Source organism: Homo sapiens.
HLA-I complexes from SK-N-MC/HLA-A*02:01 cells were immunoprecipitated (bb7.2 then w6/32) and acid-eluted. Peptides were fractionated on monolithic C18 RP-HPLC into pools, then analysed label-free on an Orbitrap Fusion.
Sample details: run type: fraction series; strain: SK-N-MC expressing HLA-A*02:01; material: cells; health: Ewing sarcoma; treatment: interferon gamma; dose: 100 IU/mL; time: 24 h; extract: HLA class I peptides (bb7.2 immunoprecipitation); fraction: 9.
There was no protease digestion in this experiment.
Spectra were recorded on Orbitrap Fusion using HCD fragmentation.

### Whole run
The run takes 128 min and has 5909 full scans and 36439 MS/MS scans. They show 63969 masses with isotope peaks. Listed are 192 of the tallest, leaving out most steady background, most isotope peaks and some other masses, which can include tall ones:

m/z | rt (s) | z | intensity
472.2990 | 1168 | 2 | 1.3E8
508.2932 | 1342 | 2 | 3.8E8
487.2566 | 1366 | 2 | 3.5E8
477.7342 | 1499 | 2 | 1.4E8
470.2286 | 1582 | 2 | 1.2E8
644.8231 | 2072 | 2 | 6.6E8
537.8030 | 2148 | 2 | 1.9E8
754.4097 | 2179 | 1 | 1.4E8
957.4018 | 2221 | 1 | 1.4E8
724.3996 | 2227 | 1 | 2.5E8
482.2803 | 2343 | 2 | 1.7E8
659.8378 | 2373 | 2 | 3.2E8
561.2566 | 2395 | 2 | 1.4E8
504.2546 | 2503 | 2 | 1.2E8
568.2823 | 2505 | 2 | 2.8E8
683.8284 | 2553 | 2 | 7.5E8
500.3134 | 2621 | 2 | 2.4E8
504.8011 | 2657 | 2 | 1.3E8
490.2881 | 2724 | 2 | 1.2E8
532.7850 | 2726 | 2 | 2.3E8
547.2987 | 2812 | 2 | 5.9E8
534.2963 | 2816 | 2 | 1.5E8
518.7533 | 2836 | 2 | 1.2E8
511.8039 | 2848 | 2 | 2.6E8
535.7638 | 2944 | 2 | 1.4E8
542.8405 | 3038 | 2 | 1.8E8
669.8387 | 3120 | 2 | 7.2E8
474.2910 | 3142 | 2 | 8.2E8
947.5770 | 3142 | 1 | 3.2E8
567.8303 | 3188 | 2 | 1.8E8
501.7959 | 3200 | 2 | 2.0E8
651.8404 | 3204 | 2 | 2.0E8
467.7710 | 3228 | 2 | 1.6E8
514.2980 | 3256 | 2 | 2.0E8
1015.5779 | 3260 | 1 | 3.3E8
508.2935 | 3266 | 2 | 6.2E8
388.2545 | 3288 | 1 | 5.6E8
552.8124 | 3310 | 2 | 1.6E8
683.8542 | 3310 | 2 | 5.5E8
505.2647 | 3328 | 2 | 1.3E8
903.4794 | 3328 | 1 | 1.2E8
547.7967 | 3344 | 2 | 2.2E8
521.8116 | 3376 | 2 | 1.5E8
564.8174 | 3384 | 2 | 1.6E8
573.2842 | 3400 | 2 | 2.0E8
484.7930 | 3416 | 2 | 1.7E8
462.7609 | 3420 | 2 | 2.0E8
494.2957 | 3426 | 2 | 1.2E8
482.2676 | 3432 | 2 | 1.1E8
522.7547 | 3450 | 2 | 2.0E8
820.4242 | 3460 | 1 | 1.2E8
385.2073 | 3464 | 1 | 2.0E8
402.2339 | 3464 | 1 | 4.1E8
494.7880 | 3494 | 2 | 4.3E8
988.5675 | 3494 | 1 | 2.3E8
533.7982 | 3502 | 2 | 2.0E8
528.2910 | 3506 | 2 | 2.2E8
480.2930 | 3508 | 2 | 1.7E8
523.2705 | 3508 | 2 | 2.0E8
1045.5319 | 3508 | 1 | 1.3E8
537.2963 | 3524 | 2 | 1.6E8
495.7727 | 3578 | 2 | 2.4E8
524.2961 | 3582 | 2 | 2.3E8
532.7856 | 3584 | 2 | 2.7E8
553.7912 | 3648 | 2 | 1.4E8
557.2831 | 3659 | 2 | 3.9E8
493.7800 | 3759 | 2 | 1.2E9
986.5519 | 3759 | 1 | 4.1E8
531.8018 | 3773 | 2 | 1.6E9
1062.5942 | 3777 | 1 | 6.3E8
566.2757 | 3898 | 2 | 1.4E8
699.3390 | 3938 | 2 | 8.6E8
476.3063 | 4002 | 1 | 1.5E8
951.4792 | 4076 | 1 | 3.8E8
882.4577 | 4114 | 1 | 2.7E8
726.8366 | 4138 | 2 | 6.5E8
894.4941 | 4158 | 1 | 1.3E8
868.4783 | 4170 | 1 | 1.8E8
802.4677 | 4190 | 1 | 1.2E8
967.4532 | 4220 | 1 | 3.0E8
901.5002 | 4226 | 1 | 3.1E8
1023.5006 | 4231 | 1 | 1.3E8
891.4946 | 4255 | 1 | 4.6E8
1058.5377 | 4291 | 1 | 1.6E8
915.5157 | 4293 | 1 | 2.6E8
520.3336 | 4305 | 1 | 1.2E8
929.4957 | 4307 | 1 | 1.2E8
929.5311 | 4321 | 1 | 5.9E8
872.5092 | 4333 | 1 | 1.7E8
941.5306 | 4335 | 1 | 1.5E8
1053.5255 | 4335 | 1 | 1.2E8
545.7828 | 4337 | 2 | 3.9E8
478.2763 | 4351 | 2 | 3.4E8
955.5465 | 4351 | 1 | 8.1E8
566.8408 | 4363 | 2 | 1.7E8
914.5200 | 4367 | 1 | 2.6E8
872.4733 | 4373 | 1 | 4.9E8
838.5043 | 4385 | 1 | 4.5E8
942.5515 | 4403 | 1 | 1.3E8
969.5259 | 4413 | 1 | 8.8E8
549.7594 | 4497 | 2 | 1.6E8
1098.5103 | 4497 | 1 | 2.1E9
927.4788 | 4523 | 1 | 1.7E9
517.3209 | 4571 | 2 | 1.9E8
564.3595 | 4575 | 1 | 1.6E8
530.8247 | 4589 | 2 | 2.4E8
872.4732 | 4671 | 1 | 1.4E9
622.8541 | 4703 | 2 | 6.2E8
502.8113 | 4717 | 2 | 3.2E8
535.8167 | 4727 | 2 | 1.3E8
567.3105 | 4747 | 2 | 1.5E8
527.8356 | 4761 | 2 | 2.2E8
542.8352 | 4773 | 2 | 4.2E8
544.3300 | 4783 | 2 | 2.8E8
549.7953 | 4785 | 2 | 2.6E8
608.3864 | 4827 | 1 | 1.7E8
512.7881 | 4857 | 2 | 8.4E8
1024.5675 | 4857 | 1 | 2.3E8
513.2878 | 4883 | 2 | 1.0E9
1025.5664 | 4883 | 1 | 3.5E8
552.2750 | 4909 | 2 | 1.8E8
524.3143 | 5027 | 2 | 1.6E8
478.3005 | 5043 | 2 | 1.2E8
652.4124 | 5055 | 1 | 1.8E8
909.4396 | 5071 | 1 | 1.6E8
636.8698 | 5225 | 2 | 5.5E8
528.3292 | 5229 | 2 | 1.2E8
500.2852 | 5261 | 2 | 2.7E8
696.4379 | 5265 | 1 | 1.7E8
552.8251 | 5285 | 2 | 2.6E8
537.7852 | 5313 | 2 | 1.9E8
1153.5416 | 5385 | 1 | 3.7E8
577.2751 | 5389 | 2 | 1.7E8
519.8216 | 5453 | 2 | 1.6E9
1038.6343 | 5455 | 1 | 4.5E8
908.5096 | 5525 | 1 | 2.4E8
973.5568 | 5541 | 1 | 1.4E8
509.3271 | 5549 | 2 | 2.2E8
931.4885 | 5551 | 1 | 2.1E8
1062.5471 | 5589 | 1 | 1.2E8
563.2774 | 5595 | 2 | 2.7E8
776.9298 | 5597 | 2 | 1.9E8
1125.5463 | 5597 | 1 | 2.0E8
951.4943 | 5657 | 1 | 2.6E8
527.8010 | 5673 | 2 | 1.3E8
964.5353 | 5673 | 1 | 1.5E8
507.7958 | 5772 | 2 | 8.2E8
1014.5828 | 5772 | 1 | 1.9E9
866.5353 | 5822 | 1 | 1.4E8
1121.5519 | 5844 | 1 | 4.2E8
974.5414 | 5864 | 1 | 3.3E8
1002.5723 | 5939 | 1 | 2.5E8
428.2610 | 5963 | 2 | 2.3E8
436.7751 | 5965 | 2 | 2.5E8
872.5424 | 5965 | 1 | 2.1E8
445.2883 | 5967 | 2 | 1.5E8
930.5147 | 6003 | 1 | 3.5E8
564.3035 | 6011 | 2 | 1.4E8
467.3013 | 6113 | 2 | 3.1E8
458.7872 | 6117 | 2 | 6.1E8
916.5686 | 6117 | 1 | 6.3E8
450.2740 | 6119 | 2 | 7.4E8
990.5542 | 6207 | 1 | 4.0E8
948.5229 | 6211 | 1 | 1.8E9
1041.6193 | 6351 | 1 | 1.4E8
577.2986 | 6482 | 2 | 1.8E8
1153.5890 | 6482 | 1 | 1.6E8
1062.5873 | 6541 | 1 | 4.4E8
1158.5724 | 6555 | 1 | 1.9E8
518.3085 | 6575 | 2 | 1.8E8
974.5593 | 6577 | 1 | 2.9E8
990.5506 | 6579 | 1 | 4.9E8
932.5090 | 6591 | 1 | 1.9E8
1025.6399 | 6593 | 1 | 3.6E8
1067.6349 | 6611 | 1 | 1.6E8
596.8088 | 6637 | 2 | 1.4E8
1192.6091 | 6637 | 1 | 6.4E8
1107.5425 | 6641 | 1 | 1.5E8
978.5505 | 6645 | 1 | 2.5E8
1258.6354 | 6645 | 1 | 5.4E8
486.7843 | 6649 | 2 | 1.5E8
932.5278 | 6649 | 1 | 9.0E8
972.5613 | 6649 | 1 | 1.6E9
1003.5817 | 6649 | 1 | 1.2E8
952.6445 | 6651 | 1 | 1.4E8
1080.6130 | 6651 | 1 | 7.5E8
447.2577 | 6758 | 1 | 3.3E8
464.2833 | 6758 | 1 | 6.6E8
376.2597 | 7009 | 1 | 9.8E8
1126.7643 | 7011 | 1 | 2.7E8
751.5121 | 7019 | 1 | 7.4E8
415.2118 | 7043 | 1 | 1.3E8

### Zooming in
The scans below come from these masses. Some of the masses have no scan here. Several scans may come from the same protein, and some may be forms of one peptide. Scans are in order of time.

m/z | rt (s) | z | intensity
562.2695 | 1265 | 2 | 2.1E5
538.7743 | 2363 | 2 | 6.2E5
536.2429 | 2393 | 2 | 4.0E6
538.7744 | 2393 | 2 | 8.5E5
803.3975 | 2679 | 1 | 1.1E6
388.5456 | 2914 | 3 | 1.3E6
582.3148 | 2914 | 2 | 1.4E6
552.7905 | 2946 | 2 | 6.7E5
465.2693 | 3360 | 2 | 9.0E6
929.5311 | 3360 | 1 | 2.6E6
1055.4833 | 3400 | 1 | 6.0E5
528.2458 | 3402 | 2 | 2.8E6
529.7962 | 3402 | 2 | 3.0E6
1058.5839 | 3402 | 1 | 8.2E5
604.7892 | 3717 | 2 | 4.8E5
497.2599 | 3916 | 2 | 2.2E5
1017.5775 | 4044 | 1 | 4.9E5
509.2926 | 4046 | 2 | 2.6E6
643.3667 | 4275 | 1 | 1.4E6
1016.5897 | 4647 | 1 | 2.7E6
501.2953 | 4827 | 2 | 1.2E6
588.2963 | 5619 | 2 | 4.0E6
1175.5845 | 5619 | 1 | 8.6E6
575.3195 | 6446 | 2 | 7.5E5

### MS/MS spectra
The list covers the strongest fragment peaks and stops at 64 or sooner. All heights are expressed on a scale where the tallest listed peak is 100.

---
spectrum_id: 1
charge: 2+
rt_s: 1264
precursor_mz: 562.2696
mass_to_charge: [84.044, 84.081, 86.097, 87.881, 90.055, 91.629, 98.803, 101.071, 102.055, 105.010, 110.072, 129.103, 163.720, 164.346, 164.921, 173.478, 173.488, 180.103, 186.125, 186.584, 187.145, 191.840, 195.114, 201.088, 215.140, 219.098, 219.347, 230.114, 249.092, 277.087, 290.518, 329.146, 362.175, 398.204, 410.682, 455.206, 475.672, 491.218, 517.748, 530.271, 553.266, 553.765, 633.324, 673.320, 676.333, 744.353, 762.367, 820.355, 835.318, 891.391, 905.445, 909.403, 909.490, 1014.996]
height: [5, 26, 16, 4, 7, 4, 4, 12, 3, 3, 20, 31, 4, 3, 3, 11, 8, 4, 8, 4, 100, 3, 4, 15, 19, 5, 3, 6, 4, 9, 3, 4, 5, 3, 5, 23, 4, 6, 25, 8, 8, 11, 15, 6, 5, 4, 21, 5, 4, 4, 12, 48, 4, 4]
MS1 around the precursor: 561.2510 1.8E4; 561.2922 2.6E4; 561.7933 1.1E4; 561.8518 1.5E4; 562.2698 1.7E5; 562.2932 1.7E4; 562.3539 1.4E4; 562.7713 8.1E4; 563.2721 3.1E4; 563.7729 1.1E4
Best candidate: TLM[Oxidation]EGKTQEA - secure
Source protein: Tetratricopeptide repeat protein 21B (TTC21B, Q7Z4L5)
Peak annotations: 84.044 is Imm-E-H2O; 84.081 is Imm-K-NH3; 86.097 is Imm-L/I; 90.055 is y1; 101.071 is Imm-Q; 102.055 is Imm-E; 186.125 is int GK; 187.145 is a2; 201.088 is y2-H2O; 215.140 is b2; 219.098 is y2; 230.114 is int TQ; 249.092 is int M[Oxidation]E-CO; 277.087 is int M[Oxidation]E; 329.146 is y3-H2O; 362.175 is b3; 455.206 is y8++; 491.218 is b4; 517.748 is b9++; 530.271 is prec-CH4SO++; 553.266 is prec-H2O++; 633.324 is y6; 676.333 is b6; 744.353 is y7-H2O; 762.367 is y7; 891.391 is y8-H2O; 905.445 is b8; 909.403 is y8

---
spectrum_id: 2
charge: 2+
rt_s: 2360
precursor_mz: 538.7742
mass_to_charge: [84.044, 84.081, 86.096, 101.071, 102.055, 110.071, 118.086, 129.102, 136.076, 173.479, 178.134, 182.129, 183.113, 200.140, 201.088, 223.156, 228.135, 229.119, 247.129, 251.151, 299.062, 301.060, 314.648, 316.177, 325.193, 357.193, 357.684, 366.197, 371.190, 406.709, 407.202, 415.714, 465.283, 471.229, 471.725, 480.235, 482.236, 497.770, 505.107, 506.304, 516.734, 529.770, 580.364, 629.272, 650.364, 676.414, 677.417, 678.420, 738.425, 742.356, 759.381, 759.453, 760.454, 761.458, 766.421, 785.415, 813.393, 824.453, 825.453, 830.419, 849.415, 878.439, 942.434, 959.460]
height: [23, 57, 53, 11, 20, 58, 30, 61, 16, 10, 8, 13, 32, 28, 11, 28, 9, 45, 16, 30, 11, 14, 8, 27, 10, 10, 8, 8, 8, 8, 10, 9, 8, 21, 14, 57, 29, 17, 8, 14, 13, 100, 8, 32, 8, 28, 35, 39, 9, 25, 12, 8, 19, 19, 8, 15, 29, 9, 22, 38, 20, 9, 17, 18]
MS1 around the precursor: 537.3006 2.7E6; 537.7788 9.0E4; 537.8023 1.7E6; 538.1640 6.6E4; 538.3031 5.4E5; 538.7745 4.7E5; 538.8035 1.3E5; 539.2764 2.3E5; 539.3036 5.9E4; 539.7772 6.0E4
Best candidate: QVDRM[Oxidation]LAEV - secure
Source protein: eEF1A lysine and N-terminal methyltransferase (METTL13, Q8N6R0)
Peak annotations: 84.044 is Imm-E-H2O; 86.096 is Imm-L/I; 101.071 is a1; 102.055 is Imm-E; 118.086 is y1; 200.140 is a2; 201.088 is int AE; 228.135 is b2; 229.119 is y2-H2O; 247.129 is y2; 314.648 is b5-H2O++; 371.190 is b6-H2O++; 406.709 is b7-H2O++; 407.202 is b7-NH3++; 415.714 is b7++; 471.229 is b8-H2O++; 471.725 is b8-NH3++; 480.235 is b8++; 482.236 is b4-NH3; 529.770 is prec-H2O++; 629.272 is b5-NH3; 742.356 is b6-NH3; 759.381 is b6; 766.421 is b7-CH4SO; 785.415 is y7-CH4SO; 813.393 is b7-NH3; 830.419 is b7; 849.415 is y7; 942.434 is b8-NH3; 959.460 is b8

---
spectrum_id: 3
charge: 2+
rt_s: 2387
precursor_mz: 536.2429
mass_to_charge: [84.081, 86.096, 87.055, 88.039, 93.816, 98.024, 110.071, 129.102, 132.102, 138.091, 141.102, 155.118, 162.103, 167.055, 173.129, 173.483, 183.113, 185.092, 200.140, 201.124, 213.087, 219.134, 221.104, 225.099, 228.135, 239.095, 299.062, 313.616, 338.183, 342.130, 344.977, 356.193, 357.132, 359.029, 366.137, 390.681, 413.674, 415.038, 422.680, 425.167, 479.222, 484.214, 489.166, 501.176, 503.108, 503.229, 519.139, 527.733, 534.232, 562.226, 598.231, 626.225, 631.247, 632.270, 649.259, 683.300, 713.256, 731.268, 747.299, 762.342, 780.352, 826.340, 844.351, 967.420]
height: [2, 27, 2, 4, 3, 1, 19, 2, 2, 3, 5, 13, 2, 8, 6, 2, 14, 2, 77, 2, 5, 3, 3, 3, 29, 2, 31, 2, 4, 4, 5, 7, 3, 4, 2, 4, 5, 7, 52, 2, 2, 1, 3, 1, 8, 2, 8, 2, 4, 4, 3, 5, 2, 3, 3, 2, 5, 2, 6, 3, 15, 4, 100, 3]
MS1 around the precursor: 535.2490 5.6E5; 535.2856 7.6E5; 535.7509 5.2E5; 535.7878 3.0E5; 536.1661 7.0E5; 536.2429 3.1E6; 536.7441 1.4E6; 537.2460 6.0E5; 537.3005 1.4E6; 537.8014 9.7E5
Best candidate: NLPDEM[Oxidation]HSL - secure
Source protein: TATA box-binding protein-associated factor RNA polymerase I subunit B (TAF1B, Q53T94)
Peak annotations: 86.096 is Imm-L/I; 87.055 is a1; 88.039 is Imm-D; 110.071 is Imm-H; 132.102 is y1; 185.092 is int PD-CO; 200.140 is a2; 201.124 is y2-H2O; 213.087 is int PD; 219.134 is y2; 225.099 is int HS; 228.135 is b2; 338.183 is y3-H2O; 342.130 is int PDE; 356.193 is y3; 390.681 is y7-CH4SO++; 413.674 is y7-H2O++; 422.680 is y7++; 479.222 is y8++; 489.166 is int PDEM[Oxidation]; 501.176 is int EM[Oxidation]HS; 503.229 is y4; 527.733 is prec-NH3++; 626.225 is int PDEM[Oxidation]H; 632.270 is y5; 683.300 is y6-CH4SO; 713.256 is int PDEM[Oxidation]HS; 747.299 is y6; 780.352 is y7-CH4SO; 826.340 is y7-H2O; 844.351 is y7

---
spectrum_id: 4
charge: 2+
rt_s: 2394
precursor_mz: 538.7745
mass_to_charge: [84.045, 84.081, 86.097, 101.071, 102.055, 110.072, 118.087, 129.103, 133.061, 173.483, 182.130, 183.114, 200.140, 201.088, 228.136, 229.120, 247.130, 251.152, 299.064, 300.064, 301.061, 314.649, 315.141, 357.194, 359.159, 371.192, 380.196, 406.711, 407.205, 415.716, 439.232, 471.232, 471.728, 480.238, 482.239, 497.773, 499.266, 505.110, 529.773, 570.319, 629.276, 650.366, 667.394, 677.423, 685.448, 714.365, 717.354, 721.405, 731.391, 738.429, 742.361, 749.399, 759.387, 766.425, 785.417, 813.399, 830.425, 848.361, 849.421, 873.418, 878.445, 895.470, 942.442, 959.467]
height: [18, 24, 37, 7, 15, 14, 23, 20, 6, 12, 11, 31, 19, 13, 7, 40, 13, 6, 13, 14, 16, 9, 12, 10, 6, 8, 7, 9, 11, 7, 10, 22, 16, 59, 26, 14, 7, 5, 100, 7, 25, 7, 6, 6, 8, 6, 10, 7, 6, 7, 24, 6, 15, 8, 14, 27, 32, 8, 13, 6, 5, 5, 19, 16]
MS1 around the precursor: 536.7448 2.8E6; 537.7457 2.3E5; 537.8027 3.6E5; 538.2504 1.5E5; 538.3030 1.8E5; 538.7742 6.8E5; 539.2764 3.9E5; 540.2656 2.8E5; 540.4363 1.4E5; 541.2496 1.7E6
Same precursor as scan 2. Shared peaks include that scan's b6, b7, b7++, b8, b8++, y1, y2 and y7.
Best candidate: QVDRM[Oxidation]LAEV - secure
Source protein: eEF1A lysine and N-terminal methyltransferase (METTL13, Q8N6R0)
Peak annotations: 84.045 is Imm-E-H2O; 86.097 is Imm-L/I; 101.071 is a1; 102.055 is Imm-E; 118.087 is y1; 200.140 is a2; 201.088 is int AE; 228.136 is b2; 229.120 is y2-H2O; 247.130 is y2; 314.649 is b5-H2O++; 315.141 is b5-NH3++; 371.192 is b6-H2O++; 380.196 is b6++; 406.711 is b7-H2O++; 407.205 is b7-NH3++; 415.716 is b7++; 471.232 is b8-H2O++; 471.728 is b8-NH3++; 480.238 is b8++; 482.239 is b4-NH3; 499.266 is b4; 529.773 is prec-H2O++; 629.276 is b5-NH3; 731.391 is a6; 742.361 is b6-NH3; 759.387 is b6; 766.425 is b7-CH4SO; 785.417 is y7-CH4SO; 813.399 is b7-NH3; 830.425 is b7; 849.421 is y7; 895.470 is b8-CH4SO; 942.442 is b8-NH3; 959.467 is b8

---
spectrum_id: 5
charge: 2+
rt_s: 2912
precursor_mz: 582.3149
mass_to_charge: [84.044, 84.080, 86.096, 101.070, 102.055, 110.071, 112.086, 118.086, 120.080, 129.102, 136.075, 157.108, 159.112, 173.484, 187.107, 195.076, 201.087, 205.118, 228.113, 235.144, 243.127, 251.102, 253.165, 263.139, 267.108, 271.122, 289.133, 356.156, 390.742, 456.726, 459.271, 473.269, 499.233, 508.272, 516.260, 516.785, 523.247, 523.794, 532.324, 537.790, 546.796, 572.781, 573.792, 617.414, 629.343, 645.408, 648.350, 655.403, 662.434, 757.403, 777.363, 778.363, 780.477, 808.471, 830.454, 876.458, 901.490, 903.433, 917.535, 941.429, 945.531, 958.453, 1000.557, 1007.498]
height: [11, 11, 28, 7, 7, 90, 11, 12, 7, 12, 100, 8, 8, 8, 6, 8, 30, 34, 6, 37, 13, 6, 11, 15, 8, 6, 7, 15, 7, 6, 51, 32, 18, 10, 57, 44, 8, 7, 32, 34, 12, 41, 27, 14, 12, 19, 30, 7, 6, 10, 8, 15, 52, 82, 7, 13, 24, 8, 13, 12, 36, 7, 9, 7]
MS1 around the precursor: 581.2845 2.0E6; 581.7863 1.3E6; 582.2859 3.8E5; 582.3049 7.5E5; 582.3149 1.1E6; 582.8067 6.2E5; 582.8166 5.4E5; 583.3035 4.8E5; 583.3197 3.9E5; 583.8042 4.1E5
Best candidate: YVIRLYHEA - secure
Source protein: Transmembrane protein 70, mitochondrial (TMEM70, Q9BUB7)
Peak annotations: 84.044 is Imm-E-H2O; 86.096 is Imm-L/I; 102.055 is Imm-E; 110.071 is Imm-H; 112.086 is Imm-R-NH3; 136.075 is Imm-Y; 201.087 is y2-H2O; 235.144 is a2; 263.139 is b2; 267.108 is int HE; 356.156 is y3; 473.269 is b7++; 532.324 is b4; 537.790 is b8++; 617.414 is a5; 645.408 is b5; 780.477 is a6; 808.471 is b6; 901.490 is y7; 917.535 is a7; 945.531 is b7; 1000.557 is y8
Apparently also in the isolation window: RMIDIQTRM/2 at m/z 582.30, with 516.260 is b4; 629.343 is b5; 648.350 is y5; 757.403 is b6; 876.458 is y7; 1007.498 is y8

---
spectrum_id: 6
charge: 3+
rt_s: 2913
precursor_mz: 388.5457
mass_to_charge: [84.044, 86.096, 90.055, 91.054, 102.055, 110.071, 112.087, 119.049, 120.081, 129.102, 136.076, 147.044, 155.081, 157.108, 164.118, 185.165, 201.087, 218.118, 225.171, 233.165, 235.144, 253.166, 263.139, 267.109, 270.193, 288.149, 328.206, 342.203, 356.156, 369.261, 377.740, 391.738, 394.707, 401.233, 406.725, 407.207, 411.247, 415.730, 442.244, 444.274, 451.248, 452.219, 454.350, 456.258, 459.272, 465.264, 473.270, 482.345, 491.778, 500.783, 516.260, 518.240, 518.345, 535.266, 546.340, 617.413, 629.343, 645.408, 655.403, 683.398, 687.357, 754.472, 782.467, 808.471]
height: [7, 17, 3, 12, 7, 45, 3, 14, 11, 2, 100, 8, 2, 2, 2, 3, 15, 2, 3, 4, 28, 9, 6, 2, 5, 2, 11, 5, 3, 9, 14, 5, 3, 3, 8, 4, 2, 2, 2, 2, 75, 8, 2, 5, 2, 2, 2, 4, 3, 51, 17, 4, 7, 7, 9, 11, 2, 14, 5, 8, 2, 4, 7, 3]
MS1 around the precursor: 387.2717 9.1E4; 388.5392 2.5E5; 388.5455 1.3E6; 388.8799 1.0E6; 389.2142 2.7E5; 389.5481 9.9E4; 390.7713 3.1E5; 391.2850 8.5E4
Same neutral mass as scan 5, at another charge and at about the same time. Shared peaks include scan 5's b2, b5, b6, b7++ and y3.
Best candidate: YVIRLYHEA - secure
Source protein: Transmembrane protein 70, mitochondrial (TMEM70, Q9BUB7)
Peak annotations: 84.044 is Imm-E-H2O; 86.096 is Imm-L/I; 90.055 is y1; 102.055 is Imm-E; 110.071 is Imm-H; 112.087 is Imm-R-NH3; 136.076 is Imm-Y; 201.087 is y2-H2O; 235.144 is a2; 263.139 is b2; 267.109 is int HE; 270.193 is int IR; 356.156 is y3; 369.261 is int VIR; 394.707 is y6++; 442.244 is y7-H2O++; 451.248 is y7++; 473.270 is b7++; 482.345 is int VIRL; 491.778 is y8-H2O++; 500.783 is y8++; 546.340 is int IRLY; 617.413 is a5; 645.408 is b5; 808.471 is b6
Apparently also in the isolation window: RMIDIQTRM/3 at m/z 388.54, with 288.149 is b2; 401.233 is b3; 407.207 is y3; 516.260 is b4; 535.266 is y4; 629.343 is b5

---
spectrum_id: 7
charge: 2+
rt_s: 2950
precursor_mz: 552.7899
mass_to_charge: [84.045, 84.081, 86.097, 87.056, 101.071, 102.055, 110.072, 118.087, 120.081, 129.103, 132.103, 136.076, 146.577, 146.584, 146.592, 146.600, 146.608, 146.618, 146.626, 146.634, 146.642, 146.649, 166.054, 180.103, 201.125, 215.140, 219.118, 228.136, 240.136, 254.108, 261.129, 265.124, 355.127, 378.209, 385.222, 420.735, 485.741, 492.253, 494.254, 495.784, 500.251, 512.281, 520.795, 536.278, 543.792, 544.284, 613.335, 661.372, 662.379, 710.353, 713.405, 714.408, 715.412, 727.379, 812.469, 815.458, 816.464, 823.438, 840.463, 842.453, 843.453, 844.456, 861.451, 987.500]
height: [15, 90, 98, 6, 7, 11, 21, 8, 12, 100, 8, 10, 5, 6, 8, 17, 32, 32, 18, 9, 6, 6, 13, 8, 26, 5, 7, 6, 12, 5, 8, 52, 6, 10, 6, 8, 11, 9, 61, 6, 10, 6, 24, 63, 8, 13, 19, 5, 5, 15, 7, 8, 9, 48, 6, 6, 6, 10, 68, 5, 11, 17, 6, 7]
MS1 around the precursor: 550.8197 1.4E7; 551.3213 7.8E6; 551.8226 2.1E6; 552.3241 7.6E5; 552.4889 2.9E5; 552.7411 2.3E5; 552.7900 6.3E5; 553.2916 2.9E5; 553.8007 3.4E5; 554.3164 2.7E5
Best candidate: KQQDLNIM[Oxidation]V - secure
Source protein: Microtubule-associated protein 1B (MAP1B, P46821)
Peak annotations: 84.045 is Imm-Q-NH3; 84.081 is Imm-K-NH3; 86.097 is Imm-L/I; 87.056 is Imm-N; 101.071 is Imm-Q; 118.087 is y1; 201.125 is y2-CH4SO; 228.136 is int LN; 240.136 is b2-NH3; 261.129 is int IM[Oxidation]; 265.124 is y2; 378.209 is y3; 385.222 is b3; 420.735 is b7++; 485.741 is b8-NH3++; 492.253 is y4; 494.254 is b8++; 500.251 is b4; 520.795 is prec-CH4SO++; 543.792 is prec-H2O++; 544.284 is prec-NH3++; 613.335 is b5; 710.353 is b6-NH3; 727.379 is b6; 812.469 is a7; 823.438 is b7-NH3; 840.463 is b7; 987.500 is b8

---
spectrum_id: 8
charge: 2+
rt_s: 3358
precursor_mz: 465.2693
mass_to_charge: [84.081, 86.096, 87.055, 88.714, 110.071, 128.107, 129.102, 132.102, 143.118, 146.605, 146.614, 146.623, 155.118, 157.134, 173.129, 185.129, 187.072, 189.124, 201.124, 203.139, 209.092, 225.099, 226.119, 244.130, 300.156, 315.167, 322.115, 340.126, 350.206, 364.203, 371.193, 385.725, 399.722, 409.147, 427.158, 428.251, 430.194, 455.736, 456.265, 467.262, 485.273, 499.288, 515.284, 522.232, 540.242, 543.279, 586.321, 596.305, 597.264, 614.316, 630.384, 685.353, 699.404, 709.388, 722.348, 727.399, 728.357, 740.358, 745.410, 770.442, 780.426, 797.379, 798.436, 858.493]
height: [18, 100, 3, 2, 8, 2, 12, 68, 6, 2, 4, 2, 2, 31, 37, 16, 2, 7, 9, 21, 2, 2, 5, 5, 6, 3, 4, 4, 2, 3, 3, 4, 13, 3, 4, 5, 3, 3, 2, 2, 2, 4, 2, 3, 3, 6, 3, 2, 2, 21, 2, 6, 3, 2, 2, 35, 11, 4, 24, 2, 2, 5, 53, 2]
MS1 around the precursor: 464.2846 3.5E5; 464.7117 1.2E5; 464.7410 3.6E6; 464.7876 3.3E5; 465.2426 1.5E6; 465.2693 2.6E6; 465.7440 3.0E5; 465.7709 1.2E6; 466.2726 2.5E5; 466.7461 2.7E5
Best candidate: ALDKGELAL - secure
Source protein: WD repeat-containing and planar cell polarity effector protein fritz homolog (WDPCP, O95876)
Peak annotations: 84.081 is Imm-K-NH3; 86.096 is Imm-L/I; 132.102 is y1; 157.134 is a2; 185.129 is b2; 187.072 is int GE; 203.139 is y2; 244.130 is int DK; 300.156 is b3; 315.167 is int KGE; 364.203 is b7++; 371.193 is int GELA; 399.722 is b8++; 428.251 is b4; 430.194 is int DKGE; 456.265 is prec-H2O++; 467.262 is b5-H2O; 485.273 is b5; 586.321 is a6; 596.305 is b6-H2O; 614.316 is b6; 630.384 is y6; 699.404 is a7; 709.388 is b7-H2O; 727.399 is b7; 745.410 is y7; 770.442 is a8; 780.426 is b8-H2O; 798.436 is b8; 858.493 is y8
Apparently also in the isolation window: SLSDHSLGI/2 at m/z 464.74, with 189.124 is y2; 201.124 is b2; 540.242 is b5; 728.357 is y7; 740.358 is b7; 797.379 is b8

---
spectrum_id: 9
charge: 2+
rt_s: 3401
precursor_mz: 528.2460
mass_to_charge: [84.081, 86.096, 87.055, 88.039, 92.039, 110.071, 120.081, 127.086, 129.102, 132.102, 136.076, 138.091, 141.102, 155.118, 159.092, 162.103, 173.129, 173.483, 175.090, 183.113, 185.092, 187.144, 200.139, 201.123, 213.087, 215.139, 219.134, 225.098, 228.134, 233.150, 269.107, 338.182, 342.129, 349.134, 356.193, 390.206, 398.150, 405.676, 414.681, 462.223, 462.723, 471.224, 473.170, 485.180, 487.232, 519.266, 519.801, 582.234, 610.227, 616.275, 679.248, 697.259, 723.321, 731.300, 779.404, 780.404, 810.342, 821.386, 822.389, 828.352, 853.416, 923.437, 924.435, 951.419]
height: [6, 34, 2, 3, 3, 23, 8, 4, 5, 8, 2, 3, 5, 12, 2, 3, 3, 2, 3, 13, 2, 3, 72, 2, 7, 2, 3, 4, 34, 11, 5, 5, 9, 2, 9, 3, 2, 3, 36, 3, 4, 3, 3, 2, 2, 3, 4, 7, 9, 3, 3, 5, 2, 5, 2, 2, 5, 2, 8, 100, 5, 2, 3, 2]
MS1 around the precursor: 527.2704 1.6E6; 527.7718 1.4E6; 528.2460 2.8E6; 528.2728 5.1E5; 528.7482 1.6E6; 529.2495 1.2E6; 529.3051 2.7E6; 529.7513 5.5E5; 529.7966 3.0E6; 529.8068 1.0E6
Against scan 3, the neutral mass is about 15.99 Da lighter. The peaks in common include scan 3's b2, y1, y2 and y3. Shifted by that mass, divided by the ion's charge: that scan's y4 to 487.232, y5 to 616.275, y6 to 731.300, y7 to 828.352, y7++ to 414.681.
Best candidate: NLPDEMHSL - secure
Source protein: TATA box-binding protein-associated factor RNA polymerase I subunit B (TAF1B, Q53T94)
Peak annotations: 86.096 is Imm-L/I; 87.055 is a1; 88.039 is Imm-D; 110.071 is Imm-H; 132.102 is y1; 185.092 is int PD-CO; 200.139 is a2; 201.123 is y2-H2O; 213.087 is int PD; 219.134 is y2; 225.098 is int HS; 228.134 is b2; 269.107 is int MH; 338.182 is y3-H2O; 342.129 is int PDE; 356.193 is y3; 398.150 is int EMH; 405.676 is y7-H2O++; 414.681 is y7++; 462.223 is y8-H2O++; 471.224 is y8++; 473.170 is int PDEM; 485.180 is int EMHS; 487.232 is y4; 610.227 is int PDEMH; 616.275 is y5; 697.259 is int PDEMHS; 731.300 is y6; 810.342 is y7-H2O; 828.352 is y7; 923.437 is y8-H2O

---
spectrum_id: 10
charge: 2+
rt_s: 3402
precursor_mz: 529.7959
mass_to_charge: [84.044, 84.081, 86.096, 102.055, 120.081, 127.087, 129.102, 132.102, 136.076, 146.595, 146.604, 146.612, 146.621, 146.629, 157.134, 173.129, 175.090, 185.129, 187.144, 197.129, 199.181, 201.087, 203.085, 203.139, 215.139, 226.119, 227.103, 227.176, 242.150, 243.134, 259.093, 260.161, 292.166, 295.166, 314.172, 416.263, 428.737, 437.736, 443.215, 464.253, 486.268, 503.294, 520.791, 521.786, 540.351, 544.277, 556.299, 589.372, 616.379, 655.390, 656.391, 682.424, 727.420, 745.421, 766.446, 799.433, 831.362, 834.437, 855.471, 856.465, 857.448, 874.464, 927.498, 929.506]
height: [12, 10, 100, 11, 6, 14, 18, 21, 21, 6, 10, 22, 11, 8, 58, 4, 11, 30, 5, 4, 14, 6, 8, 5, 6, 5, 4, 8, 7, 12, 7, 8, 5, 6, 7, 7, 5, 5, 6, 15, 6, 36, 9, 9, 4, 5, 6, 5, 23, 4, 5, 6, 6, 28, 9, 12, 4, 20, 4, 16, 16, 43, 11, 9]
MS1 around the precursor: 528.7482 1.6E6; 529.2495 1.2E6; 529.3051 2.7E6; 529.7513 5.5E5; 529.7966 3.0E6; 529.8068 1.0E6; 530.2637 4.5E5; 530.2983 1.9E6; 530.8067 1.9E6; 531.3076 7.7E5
Best candidate: ALEELSRQL - secure
Source protein: Golgi pH regulator A (GPR89A, B7ZAQ6)
Peak annotations: 84.044 is Imm-E-H2O; 86.096 is Imm-L/I; 102.055 is Imm-E; 132.102 is y1; 157.134 is a2; 185.129 is b2; 242.150 is y2-H2O; 243.134 is y2-NH3; 259.093 is int EE; 260.161 is y2; 314.172 is b3; 416.263 is y3; 437.736 is y7++; 443.215 is b4; 464.253 is b8++; 486.268 is y4-NH3; 503.294 is y4; 520.791 is prec-H2O++; 556.299 is b5; 616.379 is y5; 745.421 is y6; 799.433 is b7; 874.464 is y7; 927.498 is b8

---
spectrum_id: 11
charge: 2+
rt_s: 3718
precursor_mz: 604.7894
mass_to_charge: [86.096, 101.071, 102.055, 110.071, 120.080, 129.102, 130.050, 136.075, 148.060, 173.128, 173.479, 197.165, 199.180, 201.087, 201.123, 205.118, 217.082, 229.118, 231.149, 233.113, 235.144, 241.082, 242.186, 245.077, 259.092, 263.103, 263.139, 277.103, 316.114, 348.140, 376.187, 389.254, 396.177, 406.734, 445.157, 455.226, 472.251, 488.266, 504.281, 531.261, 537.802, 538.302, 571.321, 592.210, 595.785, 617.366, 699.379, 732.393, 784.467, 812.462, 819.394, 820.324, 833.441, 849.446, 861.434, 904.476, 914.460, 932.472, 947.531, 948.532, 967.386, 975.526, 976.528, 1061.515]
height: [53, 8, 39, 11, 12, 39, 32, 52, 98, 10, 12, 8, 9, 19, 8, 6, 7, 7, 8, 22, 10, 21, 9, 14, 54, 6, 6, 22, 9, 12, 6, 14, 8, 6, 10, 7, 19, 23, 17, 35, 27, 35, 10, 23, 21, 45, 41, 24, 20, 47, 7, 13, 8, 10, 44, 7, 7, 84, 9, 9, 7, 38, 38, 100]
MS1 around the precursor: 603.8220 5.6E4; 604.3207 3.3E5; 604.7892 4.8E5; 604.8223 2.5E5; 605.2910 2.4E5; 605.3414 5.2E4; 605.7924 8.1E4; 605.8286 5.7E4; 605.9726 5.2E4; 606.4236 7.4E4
Best candidate: KIFDIDEAEE - secure
Source protein: Eukaryotic translation initiation factor 2 subunit 2 (EIF2S2, P20042)
Peak annotations: 86.096 is Imm-L/I; 102.055 is Imm-E; 120.080 is Imm-F; 130.050 is y1-H2O; 148.060 is y1; 201.087 is int EA; 201.123 is int DI-CO; 217.082 is int DE-CO; 229.118 is int DI; 242.186 is b2; 245.077 is int DE; 259.092 is y2-H2O; 263.103 is int FD; 277.103 is y2; 316.114 is int DEA; 348.140 is y3; 376.187 is int IFD; 389.254 is b3; 445.157 is int DEAE; 504.281 is b4; 531.261 is b9++; 592.210 is y5; 595.785 is prec-H2O++; 617.366 is b5; 732.393 is b6; 820.324 is y7; 833.441 is a7; 861.434 is b7; 904.476 is a8; 914.460 is b8-H2O; 932.472 is b8; 967.386 is y8; 1061.515 is b9

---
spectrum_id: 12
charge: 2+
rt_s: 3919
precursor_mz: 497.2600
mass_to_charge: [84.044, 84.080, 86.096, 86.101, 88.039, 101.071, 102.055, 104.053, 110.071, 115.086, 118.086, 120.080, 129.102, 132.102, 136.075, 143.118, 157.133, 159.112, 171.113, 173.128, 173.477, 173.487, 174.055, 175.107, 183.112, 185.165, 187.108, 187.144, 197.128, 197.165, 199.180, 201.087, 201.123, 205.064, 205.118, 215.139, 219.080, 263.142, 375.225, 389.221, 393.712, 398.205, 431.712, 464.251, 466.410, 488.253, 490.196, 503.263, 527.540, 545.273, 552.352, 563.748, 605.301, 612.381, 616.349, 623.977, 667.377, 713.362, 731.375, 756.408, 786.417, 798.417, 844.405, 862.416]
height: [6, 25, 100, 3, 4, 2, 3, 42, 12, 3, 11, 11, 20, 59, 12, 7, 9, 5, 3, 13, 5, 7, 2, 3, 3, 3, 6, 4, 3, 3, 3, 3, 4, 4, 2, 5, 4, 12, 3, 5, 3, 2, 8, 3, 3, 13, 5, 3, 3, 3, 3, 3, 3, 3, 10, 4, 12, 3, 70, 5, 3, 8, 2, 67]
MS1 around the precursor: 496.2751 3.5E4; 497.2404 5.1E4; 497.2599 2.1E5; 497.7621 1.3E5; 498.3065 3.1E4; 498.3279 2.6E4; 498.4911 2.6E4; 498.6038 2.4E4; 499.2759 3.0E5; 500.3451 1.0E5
Best candidate: KLM[Oxidation]GGLDML - probable
Source protein: 11-beta-hydroxysteroid dehydrogenase 1 (HSD11B1, P28845)
Peak annotations: 84.080 is Imm-K-NH3; 86.096 is Imm-L/I; 88.039 is Imm-D; 104.053 is Imm-M; 132.102 is y1; 143.118 is int GL-CO; 171.113 is int GL; 205.064 is int M[Oxidation]G; 263.142 is y2; 389.221 is b3; 431.712 is b8++; 488.253 is prec-H2O++; 503.263 is b5; 552.352 is b6-CH4SO; 605.301 is y6; 616.349 is b6; 667.377 is b7-CH4SO; 713.362 is b7-H2O; 731.375 is b7; 798.417 is b8-CH4SO; 844.405 is b8-H2O; 862.416 is b8

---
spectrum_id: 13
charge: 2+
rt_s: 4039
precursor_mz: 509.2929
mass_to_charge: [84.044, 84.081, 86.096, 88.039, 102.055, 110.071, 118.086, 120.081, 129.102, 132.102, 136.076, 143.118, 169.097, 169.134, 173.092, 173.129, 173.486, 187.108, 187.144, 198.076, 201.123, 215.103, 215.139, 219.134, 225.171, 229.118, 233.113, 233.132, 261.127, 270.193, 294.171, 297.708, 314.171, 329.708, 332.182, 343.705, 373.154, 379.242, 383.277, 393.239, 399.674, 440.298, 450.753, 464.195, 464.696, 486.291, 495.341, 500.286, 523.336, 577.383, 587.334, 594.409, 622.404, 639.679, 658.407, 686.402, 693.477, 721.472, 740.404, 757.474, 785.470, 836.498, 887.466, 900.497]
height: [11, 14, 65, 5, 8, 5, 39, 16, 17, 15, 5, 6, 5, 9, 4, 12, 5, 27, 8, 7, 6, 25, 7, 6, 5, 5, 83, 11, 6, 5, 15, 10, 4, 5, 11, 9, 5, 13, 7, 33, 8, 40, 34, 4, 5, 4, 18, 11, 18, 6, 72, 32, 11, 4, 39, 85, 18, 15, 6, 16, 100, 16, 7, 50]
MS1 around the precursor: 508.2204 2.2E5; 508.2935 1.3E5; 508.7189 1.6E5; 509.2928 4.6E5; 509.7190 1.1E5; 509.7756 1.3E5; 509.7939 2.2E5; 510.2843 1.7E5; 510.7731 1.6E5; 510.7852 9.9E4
Best candidate: RLLGM[Oxidation]VVDV - secure
Source protein: Histone acetyltransferase KAT2A (KAT2A, Q92830)
Peak annotations: 86.096 is Imm-L/I; 88.039 is Imm-D; 118.086 is y1; 215.103 is y2-H2O; 233.113 is y2; 270.193 is b2; 294.171 is b5++; 314.171 is y3-H2O; 332.182 is y3; 343.705 is b6++; 383.277 is b3; 393.239 is b7++; 440.298 is b4; 450.753 is b8++; 500.286 is prec-H2O++; 523.336 is b5-CH4SO; 587.334 is b5; 622.404 is b6-CH4SO; 658.407 is a6; 686.402 is b6; 721.472 is b7-CH4SO; 757.474 is a7; 785.470 is b7; 836.498 is b8-CH4SO; 900.497 is b8

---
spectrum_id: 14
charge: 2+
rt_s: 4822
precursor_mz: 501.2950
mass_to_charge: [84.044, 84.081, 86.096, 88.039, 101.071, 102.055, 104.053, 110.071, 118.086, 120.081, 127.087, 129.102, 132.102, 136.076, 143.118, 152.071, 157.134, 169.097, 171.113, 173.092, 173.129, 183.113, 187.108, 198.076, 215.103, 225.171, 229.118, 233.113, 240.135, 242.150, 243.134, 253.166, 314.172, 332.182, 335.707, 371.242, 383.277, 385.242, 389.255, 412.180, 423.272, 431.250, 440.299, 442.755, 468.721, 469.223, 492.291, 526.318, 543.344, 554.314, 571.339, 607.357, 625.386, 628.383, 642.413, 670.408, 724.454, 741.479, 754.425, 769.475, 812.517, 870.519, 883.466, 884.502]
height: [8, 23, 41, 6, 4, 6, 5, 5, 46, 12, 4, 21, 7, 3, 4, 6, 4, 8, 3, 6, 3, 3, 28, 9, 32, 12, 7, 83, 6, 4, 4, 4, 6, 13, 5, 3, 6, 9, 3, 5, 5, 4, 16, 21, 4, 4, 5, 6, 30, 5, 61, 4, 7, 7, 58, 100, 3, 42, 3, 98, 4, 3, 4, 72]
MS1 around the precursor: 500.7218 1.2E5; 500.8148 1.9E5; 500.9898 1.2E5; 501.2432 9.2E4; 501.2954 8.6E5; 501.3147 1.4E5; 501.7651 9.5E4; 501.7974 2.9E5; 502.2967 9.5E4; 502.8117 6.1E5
Relative to scan 13, this peptide measures about 16.00 Da lighter. Shared peaks include that scan's b3, b4, y1, y2 and y3. Shifted by that mass, divided by the ion's charge: that scan's b5 to 571.339, b6 to 670.408, b6++ to 335.707, b7 to 769.475, b7++ to 385.242.
Best candidate: RLLGMVVDV - secure
Source protein: Histone acetyltransferase KAT2A (KAT2A, Q92830)
Peak annotations: 86.096 is Imm-L/I; 88.039 is Imm-D; 104.053 is Imm-M; 118.086 is y1; 143.118 is int LG-CO; 171.113 is int LG; 215.103 is y2-H2O; 233.113 is y2; 253.166 is b2-NH3; 314.172 is y3-H2O; 332.182 is y3; 335.707 is b6++; 383.277 is b3; 385.242 is b7++; 423.272 is b4-NH3; 431.250 is y4; 440.299 is b4; 442.755 is b8++; 492.291 is prec-H2O++; 543.344 is a5; 554.314 is b5-NH3; 571.339 is b5; 642.413 is a6; 670.408 is b6; 741.479 is a7; 769.475 is b7; 884.502 is b8

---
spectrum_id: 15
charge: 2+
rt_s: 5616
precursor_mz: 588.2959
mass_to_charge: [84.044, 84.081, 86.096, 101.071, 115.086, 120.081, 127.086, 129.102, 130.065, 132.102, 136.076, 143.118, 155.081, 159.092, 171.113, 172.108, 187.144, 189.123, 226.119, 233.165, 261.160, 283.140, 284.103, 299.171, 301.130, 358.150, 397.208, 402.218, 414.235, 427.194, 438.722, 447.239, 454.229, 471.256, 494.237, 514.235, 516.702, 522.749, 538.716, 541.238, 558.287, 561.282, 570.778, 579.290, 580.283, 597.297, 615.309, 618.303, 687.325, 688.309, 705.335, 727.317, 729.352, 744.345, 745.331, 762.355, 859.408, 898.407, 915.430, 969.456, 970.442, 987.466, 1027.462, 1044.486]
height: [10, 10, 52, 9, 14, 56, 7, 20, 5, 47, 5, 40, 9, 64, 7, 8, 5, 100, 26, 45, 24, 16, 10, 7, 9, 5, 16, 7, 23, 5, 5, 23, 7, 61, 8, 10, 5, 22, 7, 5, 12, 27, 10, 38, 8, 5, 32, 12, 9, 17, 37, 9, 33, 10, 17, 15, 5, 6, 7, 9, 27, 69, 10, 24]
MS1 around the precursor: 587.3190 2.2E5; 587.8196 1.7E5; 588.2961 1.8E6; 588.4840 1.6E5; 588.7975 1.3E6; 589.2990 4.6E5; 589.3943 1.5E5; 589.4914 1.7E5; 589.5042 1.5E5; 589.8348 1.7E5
Best candidate: FLWNGSGPQGL - secure
Source protein: ETS translocation variant 3 (ETV3, P41162)
Peak annotations: 84.044 is Imm-Q-NH3; 86.096 is Imm-L/I; 101.071 is Imm-Q; 120.081 is Imm-F; 127.086 is int GP-CO; 132.102 is y1; 155.081 is int GP; 159.092 is Imm-W; 171.113 is y2-H2O; 189.123 is y2; 226.119 is int PQ; 233.165 is a2; 261.160 is b2; 283.140 is int GPQ; 299.171 is y3-H2O; 301.130 is int WN; 358.150 is int WNG; 397.208 is y4-NH3; 414.235 is y4; 447.239 is b3; 454.229 is y5-NH3; 471.256 is y5; 558.287 is y6; 561.282 is b4; 579.290 is prec-H2O++; 597.297 is y7-H2O; 615.309 is y7; 618.303 is b5; 687.325 is b6-H2O; 688.309 is b6-NH3; 705.335 is b6; 729.352 is y8; 744.345 is b7-H2O; 745.331 is b7-NH3; 762.355 is b7; 859.408 is b8; 898.407 is y9-NH3; 915.430 is y9; 969.456 is b9-H2O; 970.442 is b9-NH3; 987.466 is b9; 1027.462 is b10-NH3; 1044.486 is b10

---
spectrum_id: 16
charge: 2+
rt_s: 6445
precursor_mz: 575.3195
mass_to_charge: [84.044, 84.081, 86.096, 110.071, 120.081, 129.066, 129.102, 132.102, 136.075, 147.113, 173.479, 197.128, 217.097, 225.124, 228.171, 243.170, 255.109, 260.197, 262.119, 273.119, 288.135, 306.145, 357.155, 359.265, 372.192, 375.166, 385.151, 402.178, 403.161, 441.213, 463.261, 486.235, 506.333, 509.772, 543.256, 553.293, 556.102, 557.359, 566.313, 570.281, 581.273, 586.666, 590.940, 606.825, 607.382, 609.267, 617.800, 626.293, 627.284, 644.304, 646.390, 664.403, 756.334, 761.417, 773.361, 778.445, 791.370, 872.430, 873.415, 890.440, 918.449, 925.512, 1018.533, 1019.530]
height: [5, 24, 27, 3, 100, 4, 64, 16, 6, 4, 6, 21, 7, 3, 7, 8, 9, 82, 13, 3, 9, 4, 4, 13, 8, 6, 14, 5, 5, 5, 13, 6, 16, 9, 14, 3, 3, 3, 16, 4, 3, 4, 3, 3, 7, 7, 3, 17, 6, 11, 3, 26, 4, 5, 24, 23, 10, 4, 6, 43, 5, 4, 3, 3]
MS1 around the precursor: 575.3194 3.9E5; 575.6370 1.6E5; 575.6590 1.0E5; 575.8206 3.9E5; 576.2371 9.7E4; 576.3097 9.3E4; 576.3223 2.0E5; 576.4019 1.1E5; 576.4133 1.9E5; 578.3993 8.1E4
Best candidate: [Gln->pyro-Glu]-QIFNGTFVKL - secure
Source protein: Large ribosomal subunit protein uL30 (RPL7, P18124)
Peak annotations: 84.044 is a1; 84.081 is Imm-K-NH3; 86.096 is Imm-L/I; 120.081 is Imm-F; 132.102 is y1; 197.128 is a2; 225.124 is b2; 228.171 is int VK; 243.170 is y2-NH3; 255.109 is int NGT-H2O; 260.197 is y2; 262.119 is int FN; 273.119 is int NGT; 288.135 is int GTF-H2O; 306.145 is int GTF; 359.265 is y3; 372.192 is b3; 463.261 is y8++; 486.235 is b4; 506.333 is y4; 509.772 is b9++; 543.256 is b5; 566.313 is prec-H2O++; 607.382 is y5; 626.293 is b6-H2O; 644.304 is b6; 646.390 is y6-H2O; 664.403 is y6; 761.417 is y7-NH3; 773.361 is b7-H2O; 778.445 is y7; 791.370 is b7; 872.430 is b8-H2O; 873.415 is b8-NH3; 890.440 is b8; 925.512 is y8; 1018.533 is b9; 1019.530 is b9 iso1

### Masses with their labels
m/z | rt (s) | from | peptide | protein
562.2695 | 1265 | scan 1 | TLM[Oxidation]EGKTQEA | TTC21B
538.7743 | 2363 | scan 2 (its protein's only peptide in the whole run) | QVDRM[Oxidation]LAEV | METTL13 (rests on one peptide)
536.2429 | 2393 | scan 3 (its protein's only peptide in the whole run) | NLPDEM[Oxidation]HSL | TAF1B (rests on one peptide)
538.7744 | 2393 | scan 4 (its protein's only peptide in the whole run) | QVDRM[Oxidation]LAEV | METTL13 (rests on one peptide)
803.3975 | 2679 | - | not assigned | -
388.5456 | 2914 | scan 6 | YVIRLYHEA | TMEM70
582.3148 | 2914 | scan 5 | YVIRLYHEA | TMEM70
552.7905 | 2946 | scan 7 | KQQDLNIM[Oxidation]V | MAP1B
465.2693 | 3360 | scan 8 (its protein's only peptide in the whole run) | ALDKGELAL | WDPCP (rests on one peptide)
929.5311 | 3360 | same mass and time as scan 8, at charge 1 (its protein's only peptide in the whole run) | ALDKGELAL | WDPCP (rests on one peptide)
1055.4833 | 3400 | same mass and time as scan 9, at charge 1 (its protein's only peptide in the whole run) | NLPDEMHSL | TAF1B (rests on one peptide)
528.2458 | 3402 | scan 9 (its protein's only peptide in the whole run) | NLPDEMHSL | TAF1B (rests on one peptide)
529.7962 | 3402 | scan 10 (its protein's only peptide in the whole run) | ALEELSRQL | GPR89A (rests on one peptide)
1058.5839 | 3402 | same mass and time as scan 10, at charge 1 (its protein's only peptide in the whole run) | ALEELSRQL | GPR89A (rests on one peptide)
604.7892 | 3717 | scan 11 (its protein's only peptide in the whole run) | KIFDIDEAEE | EIF2S2 (rests on one peptide)
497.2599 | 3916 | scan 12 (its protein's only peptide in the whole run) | KLM[Oxidation]GGLDML | HSD11B1 (rests on one peptide)
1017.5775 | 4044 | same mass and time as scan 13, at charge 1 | RLLGM[Oxidation]VVDV | KAT2A
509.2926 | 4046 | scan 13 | RLLGM[Oxidation]VVDV | KAT2A
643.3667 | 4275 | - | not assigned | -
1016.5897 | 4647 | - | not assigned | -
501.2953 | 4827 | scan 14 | RLLGMVVDV | KAT2A
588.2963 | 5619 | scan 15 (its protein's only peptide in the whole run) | FLWNGSGPQGL | ETV3 (rests on one peptide)
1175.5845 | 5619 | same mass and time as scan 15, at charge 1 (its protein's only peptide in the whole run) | FLWNGSGPQGL | ETV3 (rests on one peptide)
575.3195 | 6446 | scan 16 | [Gln->pyro-Glu]-QIFNGTFVKL | RPL7